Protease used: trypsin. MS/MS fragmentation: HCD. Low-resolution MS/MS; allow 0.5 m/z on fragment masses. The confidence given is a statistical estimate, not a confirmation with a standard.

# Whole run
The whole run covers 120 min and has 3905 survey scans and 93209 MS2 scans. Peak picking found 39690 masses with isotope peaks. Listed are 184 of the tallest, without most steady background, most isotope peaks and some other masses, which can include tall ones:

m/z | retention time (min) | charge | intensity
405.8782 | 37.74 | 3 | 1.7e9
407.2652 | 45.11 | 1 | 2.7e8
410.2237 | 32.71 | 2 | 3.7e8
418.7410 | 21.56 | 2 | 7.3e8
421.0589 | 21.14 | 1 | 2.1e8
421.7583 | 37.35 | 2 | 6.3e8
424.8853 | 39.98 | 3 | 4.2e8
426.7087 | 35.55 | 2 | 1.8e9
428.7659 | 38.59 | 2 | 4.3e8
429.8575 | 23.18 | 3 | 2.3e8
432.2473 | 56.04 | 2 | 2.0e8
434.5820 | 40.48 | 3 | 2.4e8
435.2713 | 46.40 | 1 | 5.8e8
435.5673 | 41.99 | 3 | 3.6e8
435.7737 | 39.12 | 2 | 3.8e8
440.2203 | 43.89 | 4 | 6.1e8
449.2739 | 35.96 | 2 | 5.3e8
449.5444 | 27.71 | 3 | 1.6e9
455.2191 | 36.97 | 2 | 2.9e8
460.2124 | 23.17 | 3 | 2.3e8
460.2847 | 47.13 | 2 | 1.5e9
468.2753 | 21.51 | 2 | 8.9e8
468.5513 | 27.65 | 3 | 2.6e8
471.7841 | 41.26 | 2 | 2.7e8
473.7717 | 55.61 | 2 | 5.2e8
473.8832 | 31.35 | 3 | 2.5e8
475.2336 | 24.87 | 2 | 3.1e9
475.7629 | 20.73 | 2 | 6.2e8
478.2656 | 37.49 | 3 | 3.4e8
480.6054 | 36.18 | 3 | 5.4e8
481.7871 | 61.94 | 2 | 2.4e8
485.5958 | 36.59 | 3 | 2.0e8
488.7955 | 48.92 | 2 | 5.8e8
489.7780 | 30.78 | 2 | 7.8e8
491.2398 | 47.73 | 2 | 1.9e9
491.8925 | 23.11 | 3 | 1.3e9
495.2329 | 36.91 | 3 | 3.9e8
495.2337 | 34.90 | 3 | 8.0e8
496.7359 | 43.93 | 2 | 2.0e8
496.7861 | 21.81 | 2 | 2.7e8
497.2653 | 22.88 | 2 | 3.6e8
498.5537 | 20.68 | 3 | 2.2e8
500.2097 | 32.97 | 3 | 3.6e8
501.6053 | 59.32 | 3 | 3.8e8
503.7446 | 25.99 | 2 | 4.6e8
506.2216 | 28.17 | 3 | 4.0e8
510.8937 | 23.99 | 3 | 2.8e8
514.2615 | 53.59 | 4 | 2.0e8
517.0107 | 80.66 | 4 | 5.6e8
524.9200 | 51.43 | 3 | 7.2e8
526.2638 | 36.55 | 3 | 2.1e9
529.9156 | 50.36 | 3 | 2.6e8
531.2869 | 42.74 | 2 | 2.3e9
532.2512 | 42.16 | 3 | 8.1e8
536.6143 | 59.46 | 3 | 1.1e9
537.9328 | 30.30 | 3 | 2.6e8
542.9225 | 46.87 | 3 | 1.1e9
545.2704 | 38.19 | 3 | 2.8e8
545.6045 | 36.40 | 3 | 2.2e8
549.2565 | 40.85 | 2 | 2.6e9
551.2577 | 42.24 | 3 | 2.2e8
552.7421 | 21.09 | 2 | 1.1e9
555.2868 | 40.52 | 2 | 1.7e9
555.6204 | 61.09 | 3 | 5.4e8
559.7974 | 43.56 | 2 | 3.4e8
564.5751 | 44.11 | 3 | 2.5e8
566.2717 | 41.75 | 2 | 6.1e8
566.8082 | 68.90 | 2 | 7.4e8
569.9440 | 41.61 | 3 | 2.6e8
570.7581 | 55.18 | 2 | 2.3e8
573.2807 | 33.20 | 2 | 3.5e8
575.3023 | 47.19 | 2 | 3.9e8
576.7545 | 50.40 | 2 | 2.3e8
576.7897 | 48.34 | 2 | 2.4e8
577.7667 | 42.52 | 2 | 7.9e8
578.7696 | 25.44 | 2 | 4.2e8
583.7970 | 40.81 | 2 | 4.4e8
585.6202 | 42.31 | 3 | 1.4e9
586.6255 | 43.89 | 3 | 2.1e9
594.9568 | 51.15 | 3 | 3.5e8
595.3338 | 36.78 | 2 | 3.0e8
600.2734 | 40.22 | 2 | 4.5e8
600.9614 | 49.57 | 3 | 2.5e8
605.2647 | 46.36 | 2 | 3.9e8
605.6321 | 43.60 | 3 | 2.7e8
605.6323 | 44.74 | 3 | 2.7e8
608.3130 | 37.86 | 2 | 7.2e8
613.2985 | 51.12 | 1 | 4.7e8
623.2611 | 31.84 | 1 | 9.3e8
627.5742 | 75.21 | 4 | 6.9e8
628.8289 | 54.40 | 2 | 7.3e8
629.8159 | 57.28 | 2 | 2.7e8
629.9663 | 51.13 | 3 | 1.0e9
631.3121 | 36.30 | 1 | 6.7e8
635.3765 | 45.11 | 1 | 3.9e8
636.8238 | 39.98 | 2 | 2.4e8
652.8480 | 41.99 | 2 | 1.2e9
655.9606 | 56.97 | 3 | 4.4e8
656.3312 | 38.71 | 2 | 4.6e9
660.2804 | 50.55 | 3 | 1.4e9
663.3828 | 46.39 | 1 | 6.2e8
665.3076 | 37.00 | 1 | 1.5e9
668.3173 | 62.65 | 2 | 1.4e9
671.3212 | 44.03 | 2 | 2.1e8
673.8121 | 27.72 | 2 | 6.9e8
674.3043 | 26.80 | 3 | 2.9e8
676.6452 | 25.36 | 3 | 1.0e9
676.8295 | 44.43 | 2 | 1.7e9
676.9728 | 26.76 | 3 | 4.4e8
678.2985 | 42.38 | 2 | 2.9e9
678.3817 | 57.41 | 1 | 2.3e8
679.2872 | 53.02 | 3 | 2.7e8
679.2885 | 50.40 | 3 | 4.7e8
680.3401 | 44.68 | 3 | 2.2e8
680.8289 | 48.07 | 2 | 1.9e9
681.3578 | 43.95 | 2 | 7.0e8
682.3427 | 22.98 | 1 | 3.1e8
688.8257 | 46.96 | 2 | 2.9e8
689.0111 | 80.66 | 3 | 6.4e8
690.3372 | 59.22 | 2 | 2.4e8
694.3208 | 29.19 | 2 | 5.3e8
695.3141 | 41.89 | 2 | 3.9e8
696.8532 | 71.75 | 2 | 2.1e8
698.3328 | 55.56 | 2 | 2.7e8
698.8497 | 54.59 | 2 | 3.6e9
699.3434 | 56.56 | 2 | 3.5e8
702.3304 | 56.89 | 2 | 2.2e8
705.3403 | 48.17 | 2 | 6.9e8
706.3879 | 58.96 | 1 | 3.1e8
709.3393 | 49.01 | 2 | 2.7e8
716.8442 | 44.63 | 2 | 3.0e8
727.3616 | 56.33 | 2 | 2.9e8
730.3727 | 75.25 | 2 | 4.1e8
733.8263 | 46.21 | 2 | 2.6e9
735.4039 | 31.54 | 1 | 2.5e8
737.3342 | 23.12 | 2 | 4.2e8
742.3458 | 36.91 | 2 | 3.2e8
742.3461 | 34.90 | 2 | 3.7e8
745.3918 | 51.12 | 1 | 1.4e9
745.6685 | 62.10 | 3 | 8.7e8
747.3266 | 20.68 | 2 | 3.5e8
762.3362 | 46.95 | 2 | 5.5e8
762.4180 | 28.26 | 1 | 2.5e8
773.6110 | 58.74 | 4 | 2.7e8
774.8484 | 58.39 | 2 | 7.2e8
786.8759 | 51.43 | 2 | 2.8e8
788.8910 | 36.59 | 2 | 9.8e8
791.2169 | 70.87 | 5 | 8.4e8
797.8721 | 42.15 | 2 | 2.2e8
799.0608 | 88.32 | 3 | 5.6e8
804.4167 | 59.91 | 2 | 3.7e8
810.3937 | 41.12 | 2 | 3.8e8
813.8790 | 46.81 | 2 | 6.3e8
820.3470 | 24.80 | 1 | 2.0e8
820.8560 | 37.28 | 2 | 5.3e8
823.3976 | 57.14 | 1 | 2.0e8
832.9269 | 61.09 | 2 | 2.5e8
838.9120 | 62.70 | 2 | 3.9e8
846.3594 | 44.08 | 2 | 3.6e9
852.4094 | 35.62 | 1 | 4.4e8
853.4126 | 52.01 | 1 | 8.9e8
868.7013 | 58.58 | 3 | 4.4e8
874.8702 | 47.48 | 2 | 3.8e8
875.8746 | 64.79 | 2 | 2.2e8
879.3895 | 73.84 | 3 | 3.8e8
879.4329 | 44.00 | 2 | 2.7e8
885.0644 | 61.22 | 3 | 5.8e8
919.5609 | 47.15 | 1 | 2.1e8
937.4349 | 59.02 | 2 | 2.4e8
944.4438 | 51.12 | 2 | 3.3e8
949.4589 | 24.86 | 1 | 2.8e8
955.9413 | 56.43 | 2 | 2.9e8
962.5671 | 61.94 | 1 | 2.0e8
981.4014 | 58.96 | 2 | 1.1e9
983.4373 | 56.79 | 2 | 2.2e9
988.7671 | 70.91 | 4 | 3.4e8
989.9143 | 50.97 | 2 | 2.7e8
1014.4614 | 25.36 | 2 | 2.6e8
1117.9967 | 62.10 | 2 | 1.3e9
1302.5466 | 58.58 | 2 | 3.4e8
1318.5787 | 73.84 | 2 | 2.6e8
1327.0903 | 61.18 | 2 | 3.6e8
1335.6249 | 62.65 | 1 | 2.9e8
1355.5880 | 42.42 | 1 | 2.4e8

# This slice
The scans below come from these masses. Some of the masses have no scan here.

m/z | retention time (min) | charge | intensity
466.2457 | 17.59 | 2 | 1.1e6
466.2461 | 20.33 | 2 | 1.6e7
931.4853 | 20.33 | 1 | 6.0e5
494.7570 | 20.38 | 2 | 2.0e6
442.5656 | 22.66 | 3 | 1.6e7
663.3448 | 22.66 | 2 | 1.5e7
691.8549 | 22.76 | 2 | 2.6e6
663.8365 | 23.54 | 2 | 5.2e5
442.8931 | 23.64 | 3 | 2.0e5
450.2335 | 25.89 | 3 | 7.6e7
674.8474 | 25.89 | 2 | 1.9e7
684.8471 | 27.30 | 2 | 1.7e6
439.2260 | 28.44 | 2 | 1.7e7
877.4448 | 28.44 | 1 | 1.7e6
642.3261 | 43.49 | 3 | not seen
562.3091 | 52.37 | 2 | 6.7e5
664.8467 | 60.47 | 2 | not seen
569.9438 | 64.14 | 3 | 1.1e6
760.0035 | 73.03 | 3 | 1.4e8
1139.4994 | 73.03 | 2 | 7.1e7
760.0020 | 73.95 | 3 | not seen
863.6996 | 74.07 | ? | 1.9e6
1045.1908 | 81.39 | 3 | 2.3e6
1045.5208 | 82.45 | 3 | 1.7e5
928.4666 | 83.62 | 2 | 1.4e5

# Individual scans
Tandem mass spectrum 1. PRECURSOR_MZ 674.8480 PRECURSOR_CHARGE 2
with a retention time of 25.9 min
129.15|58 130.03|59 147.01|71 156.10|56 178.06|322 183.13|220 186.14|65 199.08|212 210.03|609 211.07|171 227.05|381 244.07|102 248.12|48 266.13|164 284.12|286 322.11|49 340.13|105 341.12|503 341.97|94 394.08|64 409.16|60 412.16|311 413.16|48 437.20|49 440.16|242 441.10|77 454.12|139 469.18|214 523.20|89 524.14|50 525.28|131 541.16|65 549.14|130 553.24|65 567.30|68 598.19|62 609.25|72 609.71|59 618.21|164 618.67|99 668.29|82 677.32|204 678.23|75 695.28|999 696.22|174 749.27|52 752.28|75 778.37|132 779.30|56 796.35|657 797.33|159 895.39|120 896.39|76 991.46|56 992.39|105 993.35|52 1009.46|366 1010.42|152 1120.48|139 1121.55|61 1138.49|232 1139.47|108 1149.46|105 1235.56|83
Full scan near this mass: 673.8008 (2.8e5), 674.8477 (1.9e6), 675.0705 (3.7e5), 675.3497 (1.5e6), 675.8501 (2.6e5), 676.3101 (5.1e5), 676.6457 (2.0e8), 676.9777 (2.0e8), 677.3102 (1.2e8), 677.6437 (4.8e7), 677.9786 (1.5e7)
Leading candidate: LPENVTPEGQHK
Estimated confidence: 99%
Labelled peaks:
129.15 y1-H2O
130.03 y1-NH3
147.01 y1
183.13 a2
211.07 b2
266.13 y2-H2O
284.12 y2
322.11 b3-H2O
340.13 b3
394.08 y3-H2O
412.16 y3
413.16 y3 M+1
437.20 b4-NH3
454.12 b4
469.18 y4
525.28 a5
553.24 b5
598.19 y5
609.25 y11-H2O 2+
618.21 y11 2+
677.32 y6-H2O
695.28 y6
696.22 y6 M+1
778.37 y7-H2O
796.35 y7
797.33 y7 M+1
895.39 y8
896.39 y8 M+1
991.46 y9-H2O
992.39 y9-NH3
993.35 y9-NH3 M+1
1009.46 y9
1010.42 y9 M+1
1120.48 y10-H2O
1138.49 y10
1139.47 y10 M+1
1235.56 y11

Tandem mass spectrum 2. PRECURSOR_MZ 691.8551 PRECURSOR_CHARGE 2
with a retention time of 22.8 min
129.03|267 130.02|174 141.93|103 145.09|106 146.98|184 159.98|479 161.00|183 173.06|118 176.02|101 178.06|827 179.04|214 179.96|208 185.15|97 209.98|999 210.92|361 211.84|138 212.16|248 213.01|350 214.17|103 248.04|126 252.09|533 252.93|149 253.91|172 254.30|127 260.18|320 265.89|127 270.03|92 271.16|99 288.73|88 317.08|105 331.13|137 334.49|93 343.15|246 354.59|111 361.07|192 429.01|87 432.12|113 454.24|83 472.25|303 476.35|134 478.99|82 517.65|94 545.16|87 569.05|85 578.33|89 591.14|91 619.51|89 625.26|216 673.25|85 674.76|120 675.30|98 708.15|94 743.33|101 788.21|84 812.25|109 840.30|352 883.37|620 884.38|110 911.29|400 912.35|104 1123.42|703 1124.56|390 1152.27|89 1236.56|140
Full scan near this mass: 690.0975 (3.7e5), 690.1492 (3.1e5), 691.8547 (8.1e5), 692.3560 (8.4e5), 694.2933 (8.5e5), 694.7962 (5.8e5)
Leading candidate: (cam)-RPQGETNAPDLK
Estimated confidence: 50%
Lower-ranked matches: RPQGE(cam)TNAPDLK (10%)
Labelled peaks, taking the likeliest candidate:
129.03 y1-H2O
146.98 y1
260.18 y2
454.24 y4-H2O
472.25 y4
625.26 b5
708.15 b6-H2O
840.30 b7
911.29 b8
912.35 b8 M+1
1123.42 b10
1124.56 b10 M+1
1236.56 b11

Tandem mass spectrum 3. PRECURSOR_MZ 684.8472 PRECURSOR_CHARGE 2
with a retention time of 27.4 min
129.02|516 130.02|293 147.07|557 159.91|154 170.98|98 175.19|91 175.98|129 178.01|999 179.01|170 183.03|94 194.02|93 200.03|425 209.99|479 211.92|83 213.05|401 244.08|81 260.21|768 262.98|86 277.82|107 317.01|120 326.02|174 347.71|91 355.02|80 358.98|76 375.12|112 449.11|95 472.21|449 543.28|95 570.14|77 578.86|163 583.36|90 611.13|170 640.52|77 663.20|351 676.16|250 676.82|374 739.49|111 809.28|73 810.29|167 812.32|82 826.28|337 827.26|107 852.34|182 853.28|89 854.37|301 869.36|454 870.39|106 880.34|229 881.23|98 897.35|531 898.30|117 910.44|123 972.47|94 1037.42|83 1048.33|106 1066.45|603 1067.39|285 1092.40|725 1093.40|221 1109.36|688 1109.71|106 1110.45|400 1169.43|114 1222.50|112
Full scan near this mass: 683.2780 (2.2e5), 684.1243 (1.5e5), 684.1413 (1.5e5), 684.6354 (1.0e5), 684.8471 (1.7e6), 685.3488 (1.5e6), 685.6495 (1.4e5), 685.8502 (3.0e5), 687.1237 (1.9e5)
Leading candidate: (carb)-RPQGETNAPDLK
Estimated confidence: 80%
Labelled peaks:
129.02 y1-H2O
147.07 y1
200.03 b1
260.21 y2
375.12 y3
449.11 b8 2+
472.21 y4
543.28 y5
611.13 b5
676.82 prec-NH3 2+
809.28 b7-NH3
826.28 b7
827.26 b7 M+1
880.34 b8-NH3
881.23 b8-NH3 M+1
897.35 b8
898.30 b8 M+1
1092.40 b10-NH3
1093.40 b10-NH3 M+1
1109.36 b10
1169.43 y11
1222.50 b11

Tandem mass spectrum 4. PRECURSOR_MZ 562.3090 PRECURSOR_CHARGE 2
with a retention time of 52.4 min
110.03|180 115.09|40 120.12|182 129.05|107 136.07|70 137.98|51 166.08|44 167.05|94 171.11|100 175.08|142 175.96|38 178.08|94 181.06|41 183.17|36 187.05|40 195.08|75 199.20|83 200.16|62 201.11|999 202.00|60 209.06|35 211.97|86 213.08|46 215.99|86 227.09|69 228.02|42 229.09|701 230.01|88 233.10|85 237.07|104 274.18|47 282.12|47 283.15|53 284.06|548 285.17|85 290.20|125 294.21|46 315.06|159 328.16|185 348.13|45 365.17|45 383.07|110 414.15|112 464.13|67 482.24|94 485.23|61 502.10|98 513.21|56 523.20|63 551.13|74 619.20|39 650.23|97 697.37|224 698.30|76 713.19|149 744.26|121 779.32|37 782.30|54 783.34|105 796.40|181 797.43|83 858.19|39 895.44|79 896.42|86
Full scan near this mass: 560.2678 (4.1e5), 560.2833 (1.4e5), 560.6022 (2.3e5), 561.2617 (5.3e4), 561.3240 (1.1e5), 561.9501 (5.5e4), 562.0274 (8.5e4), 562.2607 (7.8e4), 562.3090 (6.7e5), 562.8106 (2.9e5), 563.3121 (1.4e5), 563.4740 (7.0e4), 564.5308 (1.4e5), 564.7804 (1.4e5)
Leading candidate: DLVVSQVVHGA
Estimated confidence: 99%
Labelled peaks:
110.03 H immonium
129.05 y2-H2O
201.11 a2
229.09 b2
284.06 y3
328.16 b3
365.17 y4-H2O
383.07 y4
482.24 y5
697.37 y7
698.30 y7 M+1
779.32 y8-NH3
796.40 y8
797.43 y8 M+1
895.44 y9

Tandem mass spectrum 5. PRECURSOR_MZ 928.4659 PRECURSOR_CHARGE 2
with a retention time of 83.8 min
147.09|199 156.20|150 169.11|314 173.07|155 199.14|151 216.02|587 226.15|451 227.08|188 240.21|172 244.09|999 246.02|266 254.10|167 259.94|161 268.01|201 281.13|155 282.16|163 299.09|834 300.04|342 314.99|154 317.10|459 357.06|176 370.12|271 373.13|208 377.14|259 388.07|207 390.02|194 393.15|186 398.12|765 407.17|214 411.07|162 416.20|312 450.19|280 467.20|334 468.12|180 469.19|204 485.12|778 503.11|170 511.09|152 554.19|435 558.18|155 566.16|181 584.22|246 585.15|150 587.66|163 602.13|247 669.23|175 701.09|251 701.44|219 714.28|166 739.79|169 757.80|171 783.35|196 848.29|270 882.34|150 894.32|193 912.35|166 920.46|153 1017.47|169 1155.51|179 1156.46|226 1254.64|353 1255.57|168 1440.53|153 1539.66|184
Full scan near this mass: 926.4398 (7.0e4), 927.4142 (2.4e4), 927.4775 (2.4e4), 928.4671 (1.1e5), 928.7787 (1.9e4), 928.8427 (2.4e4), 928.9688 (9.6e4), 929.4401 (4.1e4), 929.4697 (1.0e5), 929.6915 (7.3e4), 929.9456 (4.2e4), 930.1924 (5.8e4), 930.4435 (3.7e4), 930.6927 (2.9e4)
Leading candidate: (cam)-TGTVSVVC(cam)LVNDFYPK
Estimated confidence: 75%
Labelled peaks:
147.09 y1
216.02 b2
226.15 y2-H2O
244.09 y2
299.09 b3-H2O
317.10 b3
388.07 a4
398.12 b4-H2O
407.17 y3
416.20 b4
485.12 b5-H2O
503.11 b5
554.19 y4
584.22 b6-H2O
602.13 b6
669.23 y5
701.44 b7
783.35 y6
882.34 y7
1155.51 y9
1254.64 y10
1255.57 y10 M+1
1440.53 y12
1539.66 y13

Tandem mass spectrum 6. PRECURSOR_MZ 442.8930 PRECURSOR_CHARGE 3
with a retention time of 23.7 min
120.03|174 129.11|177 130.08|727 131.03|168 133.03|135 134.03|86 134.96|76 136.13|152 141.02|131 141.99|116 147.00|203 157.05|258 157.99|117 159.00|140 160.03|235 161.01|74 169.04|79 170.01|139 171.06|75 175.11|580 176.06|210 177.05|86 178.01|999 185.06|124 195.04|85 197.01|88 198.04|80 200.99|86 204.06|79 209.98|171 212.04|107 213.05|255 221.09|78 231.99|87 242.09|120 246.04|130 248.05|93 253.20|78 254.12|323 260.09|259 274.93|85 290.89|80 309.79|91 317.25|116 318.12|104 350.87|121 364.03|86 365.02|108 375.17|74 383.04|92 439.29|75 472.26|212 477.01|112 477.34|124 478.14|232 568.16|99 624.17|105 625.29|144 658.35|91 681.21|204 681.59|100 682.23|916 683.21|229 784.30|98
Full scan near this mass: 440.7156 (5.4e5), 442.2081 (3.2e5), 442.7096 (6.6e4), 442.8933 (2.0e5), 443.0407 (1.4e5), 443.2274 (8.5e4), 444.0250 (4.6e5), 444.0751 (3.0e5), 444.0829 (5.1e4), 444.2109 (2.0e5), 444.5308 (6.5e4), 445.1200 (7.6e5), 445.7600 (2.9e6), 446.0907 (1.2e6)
Leading candidate: RPQGETN(deam)APDLK
Estimated confidence: 98%
Labelled peaks:
129.11 a1 or y1-H2O
130.08 y1-NH3
147.00 y1
242.09 y2-H2O
254.12 b2
260.09 y2
375.17 y3
439.29 b4
472.26 y4
477.01 b9 2+
568.16 b5
658.35 y6
784.30 b7

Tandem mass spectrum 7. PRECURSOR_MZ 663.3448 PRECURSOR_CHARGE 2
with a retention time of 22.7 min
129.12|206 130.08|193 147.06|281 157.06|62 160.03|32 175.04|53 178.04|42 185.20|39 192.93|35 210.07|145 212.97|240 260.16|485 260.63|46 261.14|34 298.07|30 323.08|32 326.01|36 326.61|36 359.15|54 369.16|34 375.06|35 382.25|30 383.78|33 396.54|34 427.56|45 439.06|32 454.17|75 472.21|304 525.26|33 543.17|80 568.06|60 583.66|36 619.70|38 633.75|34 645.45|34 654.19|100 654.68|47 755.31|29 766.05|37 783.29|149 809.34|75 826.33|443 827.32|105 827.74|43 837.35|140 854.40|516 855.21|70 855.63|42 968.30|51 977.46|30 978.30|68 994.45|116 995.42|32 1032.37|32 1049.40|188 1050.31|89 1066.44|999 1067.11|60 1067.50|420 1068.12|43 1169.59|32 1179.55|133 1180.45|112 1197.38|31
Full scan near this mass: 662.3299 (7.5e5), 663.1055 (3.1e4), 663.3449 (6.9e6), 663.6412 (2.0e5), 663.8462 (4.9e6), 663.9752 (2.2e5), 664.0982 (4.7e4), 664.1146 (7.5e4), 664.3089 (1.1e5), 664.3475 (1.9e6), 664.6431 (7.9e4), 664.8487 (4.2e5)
Compared with scan 6, this peptide measures about 0.98 Da lighter. Shared peaks include scan 6's b4, y1, y2, y3 and y4.
Leading candidate: RPQGETNAPDLK
Estimated confidence: 99%
Labelled peaks:
129.12 a1 or y1-H2O
147.06 y1
260.16 y2
375.06 y3
382.25 b3
439.06 b4
454.17 y4-H2O
472.21 y4
525.26 y5-H2O
543.17 y5
654.19 prec-H2O 2+
755.31 a7
783.29 b7
826.33 a8
837.35 b8-NH3
854.40 b8
855.21 b8 M+1
1049.40 b10-NH3
1050.31 b10-NH3 M+1
1066.44 b10
1169.59 y11
1179.55 b11
1180.45 b11 M+1

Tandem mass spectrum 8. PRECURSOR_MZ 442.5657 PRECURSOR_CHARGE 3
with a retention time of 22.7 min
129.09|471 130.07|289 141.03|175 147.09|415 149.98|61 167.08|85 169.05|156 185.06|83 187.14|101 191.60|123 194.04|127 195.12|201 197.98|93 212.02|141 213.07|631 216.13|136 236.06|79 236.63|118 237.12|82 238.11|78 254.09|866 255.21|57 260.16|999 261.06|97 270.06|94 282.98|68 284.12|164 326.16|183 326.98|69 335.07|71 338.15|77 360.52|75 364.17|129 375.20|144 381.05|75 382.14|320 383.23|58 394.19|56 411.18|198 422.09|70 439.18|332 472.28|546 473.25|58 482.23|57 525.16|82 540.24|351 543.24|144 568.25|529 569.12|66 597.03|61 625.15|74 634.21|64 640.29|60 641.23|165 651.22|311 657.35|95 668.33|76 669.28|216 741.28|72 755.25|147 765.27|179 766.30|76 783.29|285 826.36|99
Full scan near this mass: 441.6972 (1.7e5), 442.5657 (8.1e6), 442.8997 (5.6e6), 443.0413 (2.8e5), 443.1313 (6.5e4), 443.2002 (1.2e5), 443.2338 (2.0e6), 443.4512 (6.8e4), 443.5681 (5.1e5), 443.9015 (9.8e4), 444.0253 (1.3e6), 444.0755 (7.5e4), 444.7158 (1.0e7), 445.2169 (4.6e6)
Same neutral mass as scan 7, in a different charge state and at about the same time. Recurring here: scan 7's b3, b4, b7, y1, y2, y3, y4 and y5.
Leading candidate: RPQGETNAPDLK
Estimated confidence: 99%
Labelled peaks:
129.09 a1 or y1-H2O
147.09 y1
191.60 b3 2+
236.06 b2-H2O
236.63 y4 2+
254.09 b2
260.16 y2
326.16 b6-H2O 2+
335.07 b6 2+
364.17 b3-H2O
375.20 y3
382.14 b3
411.18 a4
422.09 b4-NH3
439.18 b4
472.28 y4
473.25 y4 M+1
540.24 a5
543.24 y5
568.25 b5
569.12 b5 M+1
640.29 y6-NH3
651.22 b6-H2O
657.35 y6
669.28 b6
741.28 y7-NH3
765.27 b7-H2O
783.29 b7

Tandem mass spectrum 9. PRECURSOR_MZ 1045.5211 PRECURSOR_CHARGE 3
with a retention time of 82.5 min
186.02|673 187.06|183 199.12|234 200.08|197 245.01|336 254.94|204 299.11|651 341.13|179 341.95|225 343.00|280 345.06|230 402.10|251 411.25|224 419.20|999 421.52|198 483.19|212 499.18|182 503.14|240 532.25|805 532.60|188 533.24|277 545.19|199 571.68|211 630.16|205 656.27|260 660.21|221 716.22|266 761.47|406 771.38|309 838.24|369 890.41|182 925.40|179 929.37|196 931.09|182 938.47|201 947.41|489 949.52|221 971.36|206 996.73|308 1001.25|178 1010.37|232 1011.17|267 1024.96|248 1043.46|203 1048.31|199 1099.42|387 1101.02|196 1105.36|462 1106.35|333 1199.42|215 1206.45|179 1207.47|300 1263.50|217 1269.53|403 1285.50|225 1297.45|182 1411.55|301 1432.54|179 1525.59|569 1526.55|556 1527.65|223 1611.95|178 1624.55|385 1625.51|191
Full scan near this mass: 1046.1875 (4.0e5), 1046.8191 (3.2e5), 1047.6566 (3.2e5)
Leading candidate: ANLLSPFGKN(deam)PELQVDFGTGTGEGGDIPFR
Estimated confidence: 85%
Labelled peaks:
186.02 b2
299.11 b3
402.10 y3-NH3
419.20 y3
499.18 b5
532.25 y4
630.16 y5-NH3
761.47 y7
890.41 y8
929.37 y9-H2O
947.41 y9
1043.46 b10
1048.31 y10
1105.36 y11
1106.35 y11 M+1
1206.45 y12
1263.50 y13
1269.53 b12
1525.59 y15
1526.55 y15 M+1
1624.55 y16
1625.51 y16 M+1

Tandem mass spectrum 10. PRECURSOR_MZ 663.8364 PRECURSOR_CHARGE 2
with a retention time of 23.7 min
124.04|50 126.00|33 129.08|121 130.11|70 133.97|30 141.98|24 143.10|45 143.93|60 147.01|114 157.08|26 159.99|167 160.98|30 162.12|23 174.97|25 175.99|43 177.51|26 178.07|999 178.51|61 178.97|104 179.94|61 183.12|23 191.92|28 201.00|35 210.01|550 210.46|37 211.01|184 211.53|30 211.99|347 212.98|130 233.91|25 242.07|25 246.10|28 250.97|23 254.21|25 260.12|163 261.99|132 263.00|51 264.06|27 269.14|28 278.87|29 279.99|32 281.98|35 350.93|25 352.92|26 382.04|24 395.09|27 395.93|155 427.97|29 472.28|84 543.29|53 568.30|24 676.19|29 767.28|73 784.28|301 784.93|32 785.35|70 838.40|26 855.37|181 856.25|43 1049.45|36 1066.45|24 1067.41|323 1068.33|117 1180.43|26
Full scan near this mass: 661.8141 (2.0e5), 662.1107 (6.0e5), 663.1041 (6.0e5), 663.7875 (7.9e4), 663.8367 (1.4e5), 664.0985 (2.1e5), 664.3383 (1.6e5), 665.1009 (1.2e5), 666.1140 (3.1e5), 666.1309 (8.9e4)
The same neutral mass as scan 6, in a different charge state and at about the same time. The peaks in common include that scan's b2, b5, b7, y1, y2 and y4.
Leading candidate: RPQGETN(deam)APDLK
Estimated confidence: 95%
Labelled peaks:
129.08 a1 or y1-H2O
147.01 y1
242.07 y2-H2O
254.21 b2
260.12 y2
382.04 b3
472.28 y4
543.29 y5
568.30 b5
767.28 b7-NH3
784.28 b7
838.40 b8-NH3
855.37 b8
856.25 b8 M+1
1049.45 b10-H2O
1067.41 b10
1068.33 b10 M+1
1180.43 b11

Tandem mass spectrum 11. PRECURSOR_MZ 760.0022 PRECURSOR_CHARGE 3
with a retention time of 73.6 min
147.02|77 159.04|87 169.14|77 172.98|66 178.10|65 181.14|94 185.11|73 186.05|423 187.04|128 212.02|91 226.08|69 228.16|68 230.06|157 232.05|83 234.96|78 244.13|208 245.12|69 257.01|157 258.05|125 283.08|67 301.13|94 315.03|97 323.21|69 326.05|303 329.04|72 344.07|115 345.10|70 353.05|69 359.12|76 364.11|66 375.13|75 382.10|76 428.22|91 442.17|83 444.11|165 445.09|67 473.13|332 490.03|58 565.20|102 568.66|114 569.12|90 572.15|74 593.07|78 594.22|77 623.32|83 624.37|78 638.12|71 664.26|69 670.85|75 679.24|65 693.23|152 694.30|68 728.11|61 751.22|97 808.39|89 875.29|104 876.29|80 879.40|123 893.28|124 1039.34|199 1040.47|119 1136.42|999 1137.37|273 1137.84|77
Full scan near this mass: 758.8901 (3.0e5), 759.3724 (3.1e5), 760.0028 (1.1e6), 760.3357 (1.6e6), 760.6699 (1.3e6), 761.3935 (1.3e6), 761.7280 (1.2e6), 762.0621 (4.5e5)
Leading candidate: (carb)-AAASFFSASC(cam)VPC(cam)ADQSSFPK
Estimated confidence: 90%
Labelled peaks:
147.02 y1
186.05 b2
226.08 y2-H2O
244.13 y2
257.01 b3
283.08 y5 2+
326.05 b4-H2O
344.07 b4
442.17 b9 2+
473.13 b5-H2O
565.20 y5
568.66 y10 2+
638.12 b6
693.23 y6
694.30 y6 M+1
808.39 y7
879.40 y8
1039.34 y9
1040.47 y9 M+1
1136.42 y10
1137.37 y10 M+1

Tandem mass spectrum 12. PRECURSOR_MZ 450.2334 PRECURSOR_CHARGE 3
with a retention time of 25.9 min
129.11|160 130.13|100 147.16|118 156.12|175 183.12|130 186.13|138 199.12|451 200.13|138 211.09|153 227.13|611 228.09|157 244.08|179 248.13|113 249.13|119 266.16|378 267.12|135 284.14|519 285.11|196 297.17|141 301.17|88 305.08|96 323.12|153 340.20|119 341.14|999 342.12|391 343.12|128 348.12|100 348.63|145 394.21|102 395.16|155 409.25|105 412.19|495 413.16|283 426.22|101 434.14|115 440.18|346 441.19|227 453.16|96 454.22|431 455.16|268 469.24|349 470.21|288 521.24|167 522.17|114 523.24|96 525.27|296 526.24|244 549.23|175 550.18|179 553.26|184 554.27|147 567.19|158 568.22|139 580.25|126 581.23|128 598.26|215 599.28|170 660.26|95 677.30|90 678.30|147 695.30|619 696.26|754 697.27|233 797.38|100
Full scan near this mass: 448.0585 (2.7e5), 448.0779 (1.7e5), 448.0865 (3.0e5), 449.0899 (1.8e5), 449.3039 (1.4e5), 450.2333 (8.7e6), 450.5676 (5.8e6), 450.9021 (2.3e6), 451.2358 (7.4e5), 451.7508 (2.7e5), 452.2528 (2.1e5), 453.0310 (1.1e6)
Same neutral mass as scan 1, at another charge and at about the same time. Recurring here: that scan's b4, b5, y1, y2, y3, y4, y5 and y6.
Leading candidate: LPENVTPEGQHK
Estimated confidence: 99%
Labelled peaks:
129.11 y1-H2O
147.16 y1
183.12 a2
211.09 b2
266.16 y2-H2O or y7 3+
284.14 y2
340.20 b3
348.63 y6 2+
394.21 y3-H2O
395.16 y3-NH3
412.19 y3
426.22 a4
454.22 b4
469.24 y4
553.26 b5
580.25 y5-H2O
581.23 y5-NH3
598.26 y5
695.30 y6

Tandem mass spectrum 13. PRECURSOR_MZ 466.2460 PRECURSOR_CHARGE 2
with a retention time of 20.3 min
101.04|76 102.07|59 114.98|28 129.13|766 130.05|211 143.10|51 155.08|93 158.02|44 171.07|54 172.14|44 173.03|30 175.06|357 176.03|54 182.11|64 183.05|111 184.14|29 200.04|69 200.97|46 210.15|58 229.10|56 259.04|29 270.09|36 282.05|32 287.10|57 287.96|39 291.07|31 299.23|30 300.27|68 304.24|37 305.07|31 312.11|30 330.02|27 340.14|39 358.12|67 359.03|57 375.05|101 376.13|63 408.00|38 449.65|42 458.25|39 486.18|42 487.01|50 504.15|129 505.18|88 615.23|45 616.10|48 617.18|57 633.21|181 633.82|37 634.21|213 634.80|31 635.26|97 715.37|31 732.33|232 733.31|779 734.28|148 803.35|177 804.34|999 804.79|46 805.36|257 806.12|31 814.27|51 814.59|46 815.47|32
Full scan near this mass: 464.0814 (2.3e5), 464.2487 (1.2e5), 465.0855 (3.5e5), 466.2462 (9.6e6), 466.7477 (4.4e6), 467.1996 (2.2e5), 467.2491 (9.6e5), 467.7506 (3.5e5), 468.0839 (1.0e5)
Leading candidate: KAVEEAER
Estimated confidence: 99%
Labelled peaks:
101.04 a1
158.02 y1-NH3
175.06 y1
182.11 b2-H2O
183.05 b2-NH3
200.04 b2
282.05 b3-NH3
287.10 y2-NH3
299.23 b3
304.24 y2
375.05 y3
486.18 y4-H2O
504.15 y4
615.23 y5-H2O
633.21 y5
732.33 y6
803.35 y7

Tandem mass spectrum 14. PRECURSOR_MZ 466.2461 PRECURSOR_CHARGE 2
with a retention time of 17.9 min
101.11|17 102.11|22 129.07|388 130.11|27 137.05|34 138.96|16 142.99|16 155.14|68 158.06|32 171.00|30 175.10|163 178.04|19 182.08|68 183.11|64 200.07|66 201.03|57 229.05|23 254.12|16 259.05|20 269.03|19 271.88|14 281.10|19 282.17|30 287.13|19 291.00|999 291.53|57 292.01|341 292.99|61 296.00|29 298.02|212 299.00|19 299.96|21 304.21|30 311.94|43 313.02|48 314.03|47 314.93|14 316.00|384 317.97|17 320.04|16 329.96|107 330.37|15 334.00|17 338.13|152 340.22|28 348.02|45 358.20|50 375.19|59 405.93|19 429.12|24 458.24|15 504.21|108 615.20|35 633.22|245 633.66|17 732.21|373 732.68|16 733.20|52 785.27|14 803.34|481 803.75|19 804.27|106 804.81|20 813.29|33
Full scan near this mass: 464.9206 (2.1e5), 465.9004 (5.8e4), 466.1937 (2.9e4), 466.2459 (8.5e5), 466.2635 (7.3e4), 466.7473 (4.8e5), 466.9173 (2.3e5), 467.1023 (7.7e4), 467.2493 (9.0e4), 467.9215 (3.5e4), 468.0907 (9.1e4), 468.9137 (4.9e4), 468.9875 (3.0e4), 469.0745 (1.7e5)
The same precursor as scan 13, but 2 min earlier. The peaks in common include that scan's b2, y1, y2, y3, y4, y5, y6 and y7.
Leading candidate: KAVEEAER
Estimated confidence: 99%
Labelled peaks:
158.06 y1-NH3
175.10 y1
182.08 b2-H2O
200.07 b2
282.17 b3-NH3
304.21 y2
375.19 y3
504.21 y4
615.20 y5-H2O
633.22 y5
732.21 y6
803.34 y7

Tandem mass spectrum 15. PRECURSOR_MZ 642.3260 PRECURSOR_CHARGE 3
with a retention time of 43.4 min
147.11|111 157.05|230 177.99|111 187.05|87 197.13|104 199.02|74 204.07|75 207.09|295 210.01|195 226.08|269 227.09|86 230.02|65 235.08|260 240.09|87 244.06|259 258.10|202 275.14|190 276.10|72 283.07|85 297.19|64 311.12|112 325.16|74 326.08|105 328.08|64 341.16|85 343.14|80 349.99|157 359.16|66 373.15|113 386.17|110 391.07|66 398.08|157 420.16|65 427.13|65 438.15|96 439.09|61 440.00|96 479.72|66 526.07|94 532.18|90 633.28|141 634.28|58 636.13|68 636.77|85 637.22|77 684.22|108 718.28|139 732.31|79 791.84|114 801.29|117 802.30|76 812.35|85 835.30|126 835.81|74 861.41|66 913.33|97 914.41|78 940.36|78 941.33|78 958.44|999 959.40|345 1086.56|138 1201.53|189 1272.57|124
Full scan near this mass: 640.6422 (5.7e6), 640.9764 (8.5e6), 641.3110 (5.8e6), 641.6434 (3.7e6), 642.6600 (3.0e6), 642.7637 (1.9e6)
Leading candidate: VGVSFYADKPEVTQEQK
Estimated confidence: 99%
Labelled peaks:
147.11 y1
157.05 b2
258.10 y2-NH3
275.14 y2
325.16 b4-H2O
343.14 b4
386.17 y3-H2O
420.16 b8 2+
479.72 y8 2+
532.18 y4
633.28 y5
634.28 y5 M+1
636.77 y11 2+
718.28 y12 2+
732.31 y6
791.84 y13 2+
835.30 y14 2+
861.41 y7
913.33 y16 2+
940.36 y8-H2O
958.44 y8
959.40 y8 M+1
1086.56 y9
1201.53 y10
1272.57 y11

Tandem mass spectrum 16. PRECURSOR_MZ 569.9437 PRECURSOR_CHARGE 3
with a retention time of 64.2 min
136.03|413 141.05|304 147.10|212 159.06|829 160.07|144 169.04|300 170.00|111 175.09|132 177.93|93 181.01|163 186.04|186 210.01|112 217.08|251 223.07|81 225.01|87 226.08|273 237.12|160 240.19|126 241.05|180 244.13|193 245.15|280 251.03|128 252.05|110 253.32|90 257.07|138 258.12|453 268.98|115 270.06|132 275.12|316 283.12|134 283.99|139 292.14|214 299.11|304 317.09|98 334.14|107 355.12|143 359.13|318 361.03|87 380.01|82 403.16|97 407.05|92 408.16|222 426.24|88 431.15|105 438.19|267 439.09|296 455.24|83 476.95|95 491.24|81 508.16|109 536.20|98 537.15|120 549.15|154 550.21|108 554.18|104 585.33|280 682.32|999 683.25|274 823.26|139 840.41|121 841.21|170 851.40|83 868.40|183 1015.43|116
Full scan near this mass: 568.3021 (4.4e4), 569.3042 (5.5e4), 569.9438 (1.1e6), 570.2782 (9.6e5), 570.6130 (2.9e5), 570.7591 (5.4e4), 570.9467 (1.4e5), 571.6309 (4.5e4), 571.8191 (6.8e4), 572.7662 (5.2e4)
Leading candidate: ANTYDKFWPFYQK
Estimated confidence: 99%
Labelled peaks:
136.03 Y immonium
147.10 y1
159.06 W immonium
169.04 b2-NH3
186.04 b2
258.12 y2-NH3
270.06 b3-NH3
275.12 y2
438.19 y3
585.33 y4
682.32 y5
683.25 y5 M+1
840.41 b7
851.40 y6-NH3
868.40 y6
1015.43 y7

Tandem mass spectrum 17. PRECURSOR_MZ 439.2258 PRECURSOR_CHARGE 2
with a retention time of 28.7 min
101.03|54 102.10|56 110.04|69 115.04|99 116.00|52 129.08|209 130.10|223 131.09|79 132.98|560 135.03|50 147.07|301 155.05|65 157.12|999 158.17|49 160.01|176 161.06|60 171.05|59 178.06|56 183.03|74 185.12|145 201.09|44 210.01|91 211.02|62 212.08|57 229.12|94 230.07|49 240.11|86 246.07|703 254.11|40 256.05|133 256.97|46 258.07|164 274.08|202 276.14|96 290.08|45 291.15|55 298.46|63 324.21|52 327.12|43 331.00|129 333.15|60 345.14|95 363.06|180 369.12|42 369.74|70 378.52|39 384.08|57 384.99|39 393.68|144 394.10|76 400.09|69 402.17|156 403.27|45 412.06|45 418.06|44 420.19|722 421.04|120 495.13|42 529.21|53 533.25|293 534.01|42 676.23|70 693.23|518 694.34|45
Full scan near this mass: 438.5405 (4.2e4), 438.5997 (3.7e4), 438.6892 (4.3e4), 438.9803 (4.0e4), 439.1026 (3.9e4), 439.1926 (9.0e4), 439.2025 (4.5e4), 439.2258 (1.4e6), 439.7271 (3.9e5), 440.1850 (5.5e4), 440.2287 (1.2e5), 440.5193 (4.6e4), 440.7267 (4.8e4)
Leading candidate: ALC(cam)IGSEK
Estimated confidence: 99%
Labelled peaks:
129.08 y1-H2O
130.10 y1-NH3
147.07 y1
157.12 a2
185.12 b2
258.07 y2-H2O or y5-H2O 2+
276.14 y2
327.12 b3-H2O
345.14 b3
363.06 y3
402.17 y4-H2O
403.27 y4-H2O M+1
420.19 y4
421.04 y4 M+1
533.25 y5
676.23 y6-NH3
693.23 y6
694.34 y6 M+1

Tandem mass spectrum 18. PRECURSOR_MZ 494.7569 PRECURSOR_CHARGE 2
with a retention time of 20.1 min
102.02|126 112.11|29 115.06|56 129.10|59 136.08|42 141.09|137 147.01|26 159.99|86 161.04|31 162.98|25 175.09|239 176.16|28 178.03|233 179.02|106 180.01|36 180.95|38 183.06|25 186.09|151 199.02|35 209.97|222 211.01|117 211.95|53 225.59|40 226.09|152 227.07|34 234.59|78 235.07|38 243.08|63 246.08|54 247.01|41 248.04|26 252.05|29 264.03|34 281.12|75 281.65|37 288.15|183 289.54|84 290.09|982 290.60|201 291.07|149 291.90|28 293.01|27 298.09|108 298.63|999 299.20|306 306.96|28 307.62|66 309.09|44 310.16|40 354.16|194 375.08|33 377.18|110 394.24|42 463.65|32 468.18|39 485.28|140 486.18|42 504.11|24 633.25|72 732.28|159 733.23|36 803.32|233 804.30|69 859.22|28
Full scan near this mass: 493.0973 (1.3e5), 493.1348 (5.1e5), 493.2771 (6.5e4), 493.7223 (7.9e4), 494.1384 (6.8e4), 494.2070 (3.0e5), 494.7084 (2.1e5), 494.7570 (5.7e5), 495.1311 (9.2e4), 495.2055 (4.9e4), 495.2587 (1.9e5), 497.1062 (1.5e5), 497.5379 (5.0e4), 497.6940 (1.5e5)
Leading candidate: unidentified

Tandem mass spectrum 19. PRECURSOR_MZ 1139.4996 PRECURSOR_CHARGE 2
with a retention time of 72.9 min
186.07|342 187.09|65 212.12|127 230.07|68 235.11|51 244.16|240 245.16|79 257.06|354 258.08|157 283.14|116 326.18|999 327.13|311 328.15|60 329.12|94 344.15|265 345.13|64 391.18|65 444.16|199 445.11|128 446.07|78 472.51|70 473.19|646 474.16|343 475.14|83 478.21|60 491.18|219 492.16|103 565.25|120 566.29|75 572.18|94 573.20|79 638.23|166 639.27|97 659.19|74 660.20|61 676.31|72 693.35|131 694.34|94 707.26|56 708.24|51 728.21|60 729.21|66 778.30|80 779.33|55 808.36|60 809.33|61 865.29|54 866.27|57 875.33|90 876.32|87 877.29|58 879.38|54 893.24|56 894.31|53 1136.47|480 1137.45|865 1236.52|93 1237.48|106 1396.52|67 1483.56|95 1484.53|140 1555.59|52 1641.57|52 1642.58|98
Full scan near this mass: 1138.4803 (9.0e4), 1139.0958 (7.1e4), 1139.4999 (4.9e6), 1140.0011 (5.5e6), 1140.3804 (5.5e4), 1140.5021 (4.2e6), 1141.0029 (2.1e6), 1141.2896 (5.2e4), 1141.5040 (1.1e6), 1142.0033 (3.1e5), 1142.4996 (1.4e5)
Same neutral mass as scan 11, at another charge. Recurring here: scan 11's b4, b6, y2, y5, y6, y7, y8 and y10.
Leading candidate: (carb)-AAASFFSASC(cam)VPC(cam)ADQSSFPK
Estimated confidence: 90%
Labelled peaks:
186.07 b2
244.16 y2
257.06 b3
326.18 b4-H2O
344.15 b4
391.18 y3
473.19 b5-H2O
478.21 y4
491.18 b5
565.25 y5
638.23 b6
676.31 y6-NH3
693.35 y6
707.26 b7-H2O
778.30 b8-H2O
808.36 y7
865.29 b9-H2O
879.38 y8
1136.47 y10

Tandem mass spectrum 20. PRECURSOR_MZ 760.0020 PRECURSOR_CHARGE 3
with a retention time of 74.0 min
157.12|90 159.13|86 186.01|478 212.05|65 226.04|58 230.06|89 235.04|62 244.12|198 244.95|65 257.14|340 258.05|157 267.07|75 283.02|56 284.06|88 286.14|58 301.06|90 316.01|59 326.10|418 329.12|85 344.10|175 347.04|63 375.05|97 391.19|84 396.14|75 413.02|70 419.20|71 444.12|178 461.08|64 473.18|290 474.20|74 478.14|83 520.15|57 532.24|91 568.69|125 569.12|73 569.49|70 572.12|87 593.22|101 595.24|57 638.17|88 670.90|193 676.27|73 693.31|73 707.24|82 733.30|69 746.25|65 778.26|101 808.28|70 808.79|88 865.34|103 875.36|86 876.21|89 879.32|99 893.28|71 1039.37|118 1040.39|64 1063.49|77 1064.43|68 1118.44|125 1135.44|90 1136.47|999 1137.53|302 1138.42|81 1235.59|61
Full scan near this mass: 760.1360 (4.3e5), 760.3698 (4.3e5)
The same neutral mass as scan 19, at another charge. Shared peaks include that scan's b6, y2, y3, y4, y6, y7, y8 and y10.
Leading candidate: (carb)-AAASFFSASC(cam)VPC(cam)ADQSSFPK
Estimated confidence: 90%
Labelled peaks:
186.01 b2
226.04 y2-H2O
244.12 y2
257.14 b3
283.02 y5 2+
326.10 b4-H2O
344.10 b4
347.04 y6 2+
391.19 y3
473.18 b5-H2O
474.20 b5-H2O M+1
478.14 y4
520.15 y9 2+
568.69 y10 2+
638.17 b6
676.27 y6-NH3
693.31 y6
707.24 b7-H2O
778.26 b8-H2O
808.28 y7
865.34 b9-H2O
879.32 y8
1039.37 y9
1040.39 y9 M+1
1118.44 y10-H2O
1136.47 y10
1137.53 y10 M+1
1235.59 y11

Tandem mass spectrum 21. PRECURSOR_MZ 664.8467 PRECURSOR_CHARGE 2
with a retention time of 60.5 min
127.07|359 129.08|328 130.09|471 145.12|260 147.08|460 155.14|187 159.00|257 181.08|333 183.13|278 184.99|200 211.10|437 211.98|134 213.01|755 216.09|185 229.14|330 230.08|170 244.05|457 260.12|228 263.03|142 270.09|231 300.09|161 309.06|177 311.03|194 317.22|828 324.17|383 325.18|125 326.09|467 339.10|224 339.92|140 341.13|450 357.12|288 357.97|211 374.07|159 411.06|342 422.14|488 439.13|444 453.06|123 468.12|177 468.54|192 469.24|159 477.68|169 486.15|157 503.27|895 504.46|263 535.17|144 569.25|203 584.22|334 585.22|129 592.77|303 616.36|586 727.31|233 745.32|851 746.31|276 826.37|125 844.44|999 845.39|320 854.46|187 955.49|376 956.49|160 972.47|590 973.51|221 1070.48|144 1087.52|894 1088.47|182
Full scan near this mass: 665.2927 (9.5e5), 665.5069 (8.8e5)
Leading candidate: SGPDQVELWGLK
Estimated confidence: 99%
Labelled peaks:
127.07 b2-H2O
129.08 y1-H2O
145.12 b2
147.08 y1
159.00 W immonium
260.12 y2
317.22 y3
339.10 b4-H2O
357.12 b4
468.12 b5-NH3
503.27 y4
504.46 y4 M+1
584.22 b6
585.22 b6 M+1
592.77 y10 2+
616.36 y5
745.32 y6
746.31 y6 M+1
826.37 b8
844.44 y7
845.39 y7 M+1
972.47 y8
973.51 y8 M+1
1070.48 y9-NH3
1087.52 y9
1088.47 y9 M+1

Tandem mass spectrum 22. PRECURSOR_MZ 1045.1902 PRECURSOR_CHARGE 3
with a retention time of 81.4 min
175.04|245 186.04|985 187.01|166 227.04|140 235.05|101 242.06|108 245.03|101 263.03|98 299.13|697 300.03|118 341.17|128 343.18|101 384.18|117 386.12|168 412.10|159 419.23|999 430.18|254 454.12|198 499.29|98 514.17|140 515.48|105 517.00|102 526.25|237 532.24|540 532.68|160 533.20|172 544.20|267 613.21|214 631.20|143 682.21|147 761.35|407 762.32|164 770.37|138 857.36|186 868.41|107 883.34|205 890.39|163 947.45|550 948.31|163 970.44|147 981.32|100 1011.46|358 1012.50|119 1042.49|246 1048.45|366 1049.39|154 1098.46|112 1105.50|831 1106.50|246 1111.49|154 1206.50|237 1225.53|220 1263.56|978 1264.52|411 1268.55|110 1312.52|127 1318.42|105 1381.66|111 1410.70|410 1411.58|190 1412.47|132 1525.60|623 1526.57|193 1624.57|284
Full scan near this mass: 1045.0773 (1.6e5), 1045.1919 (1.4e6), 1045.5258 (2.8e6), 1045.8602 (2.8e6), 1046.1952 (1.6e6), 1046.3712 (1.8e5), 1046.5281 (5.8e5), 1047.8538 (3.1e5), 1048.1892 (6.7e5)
Against scan 9, this peptide measures about 0.99 Da lighter. Shared peaks include that scan's y8, y9, y10, y11, y12, y13, y15 and y16.
Leading candidate: ANLLSPFGKNPELQVDFGTGTGEGGDIPFR
Estimated confidence: 99%
Labelled peaks:
175.04 y1
186.04 b2
299.13 b3
384.18 a4
412.10 b4
419.23 y3
499.29 b5
532.24 y4
761.35 y7
762.32 y7 M+1
890.39 y8
947.45 y9
948.31 y9 M+1
1042.49 b10
1048.45 y10
1049.39 y10 M+1
1105.50 y11
1106.50 y11 M+1
1206.50 y12
1263.56 y13
1264.52 y13 M+1
1268.55 b12
1318.42 y25 2+
1381.66 b13
1410.70 y14
1411.58 y14 M+1
1525.60 y15
1526.57 y15 M+1
1624.57 y16

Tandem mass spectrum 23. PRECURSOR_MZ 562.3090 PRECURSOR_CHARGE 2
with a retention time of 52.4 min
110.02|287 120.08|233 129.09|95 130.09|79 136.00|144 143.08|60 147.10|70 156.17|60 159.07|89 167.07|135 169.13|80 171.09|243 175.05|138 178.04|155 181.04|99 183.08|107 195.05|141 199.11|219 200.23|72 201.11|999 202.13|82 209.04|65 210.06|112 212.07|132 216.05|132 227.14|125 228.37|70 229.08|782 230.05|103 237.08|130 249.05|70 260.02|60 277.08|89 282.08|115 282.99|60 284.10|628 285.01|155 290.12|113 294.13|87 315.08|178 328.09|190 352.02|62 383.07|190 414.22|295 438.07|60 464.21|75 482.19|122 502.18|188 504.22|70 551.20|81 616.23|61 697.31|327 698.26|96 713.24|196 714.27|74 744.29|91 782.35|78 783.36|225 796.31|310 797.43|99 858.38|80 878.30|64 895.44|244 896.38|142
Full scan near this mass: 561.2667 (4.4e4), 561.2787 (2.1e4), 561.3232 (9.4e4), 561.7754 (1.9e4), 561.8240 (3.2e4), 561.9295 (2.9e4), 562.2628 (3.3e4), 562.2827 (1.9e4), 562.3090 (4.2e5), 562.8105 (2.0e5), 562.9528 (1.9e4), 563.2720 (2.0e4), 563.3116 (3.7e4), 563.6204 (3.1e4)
Same precursor as scan 4 and at about the same time. Recurring here: scan 4's b2, b3, y3, y4, y5, y7, y8 and y9.
Leading candidate: DLVVSQVVHGA
Estimated confidence: 99%
Labelled peaks:
110.02 H immonium
129.09 y2-H2O
147.10 y2
201.11 a2
229.08 b2
284.10 y3
328.09 b3
383.07 y4
464.21 y5-H2O
482.19 y5
697.31 y7
698.26 y7 M+1
796.31 y8
797.43 y8 M+1
895.44 y9
896.38 y9 M+1

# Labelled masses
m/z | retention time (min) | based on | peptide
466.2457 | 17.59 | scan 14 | KAVEEAER
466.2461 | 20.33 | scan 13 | KAVEEAER
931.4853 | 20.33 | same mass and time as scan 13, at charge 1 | KAVEEAER
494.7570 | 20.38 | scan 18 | unassigned
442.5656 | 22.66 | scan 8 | RPQGETNAPDLK
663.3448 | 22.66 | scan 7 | RPQGETNAPDLK
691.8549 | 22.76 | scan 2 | (cam)-RPQGETNAPDLK (only a guess)
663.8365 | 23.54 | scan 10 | RPQGETN(deam)APDLK
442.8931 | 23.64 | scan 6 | RPQGETN(deam)APDLK
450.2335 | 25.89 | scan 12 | LPENVTPEGQHK
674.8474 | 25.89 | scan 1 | LPENVTPEGQHK
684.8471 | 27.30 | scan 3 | (carb)-RPQGETNAPDLK (uncertain)
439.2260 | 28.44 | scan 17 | ALC(cam)IGSEK
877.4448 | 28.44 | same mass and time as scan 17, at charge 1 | ALC(cam)IGSEK
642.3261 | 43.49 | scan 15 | VGVSFYADKPEVTQEQK
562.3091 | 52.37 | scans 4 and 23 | DLVVSQVVHGA
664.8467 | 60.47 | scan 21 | SGPDQVELWGLK
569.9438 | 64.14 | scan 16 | ANTYDKFWPFYQK
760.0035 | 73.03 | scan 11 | (carb)-AAASFFSASC(cam)VPC(cam)ADQSSFPK
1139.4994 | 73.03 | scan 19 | (carb)-AAASFFSASC(cam)VPC(cam)ADQSSFPK
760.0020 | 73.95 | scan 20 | (carb)-AAASFFSASC(cam)VPC(cam)ADQSSFPK
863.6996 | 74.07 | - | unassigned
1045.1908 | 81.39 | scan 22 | ANLLSPFGKNPELQVDFGTGTGEGGDIPFR
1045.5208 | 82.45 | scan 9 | ANLLSPFGKN(deam)PELQVDFGTGTGEGGDIPFR
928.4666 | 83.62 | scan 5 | (cam)-TGTVSVVC(cam)LVNDFYPK (uncertain)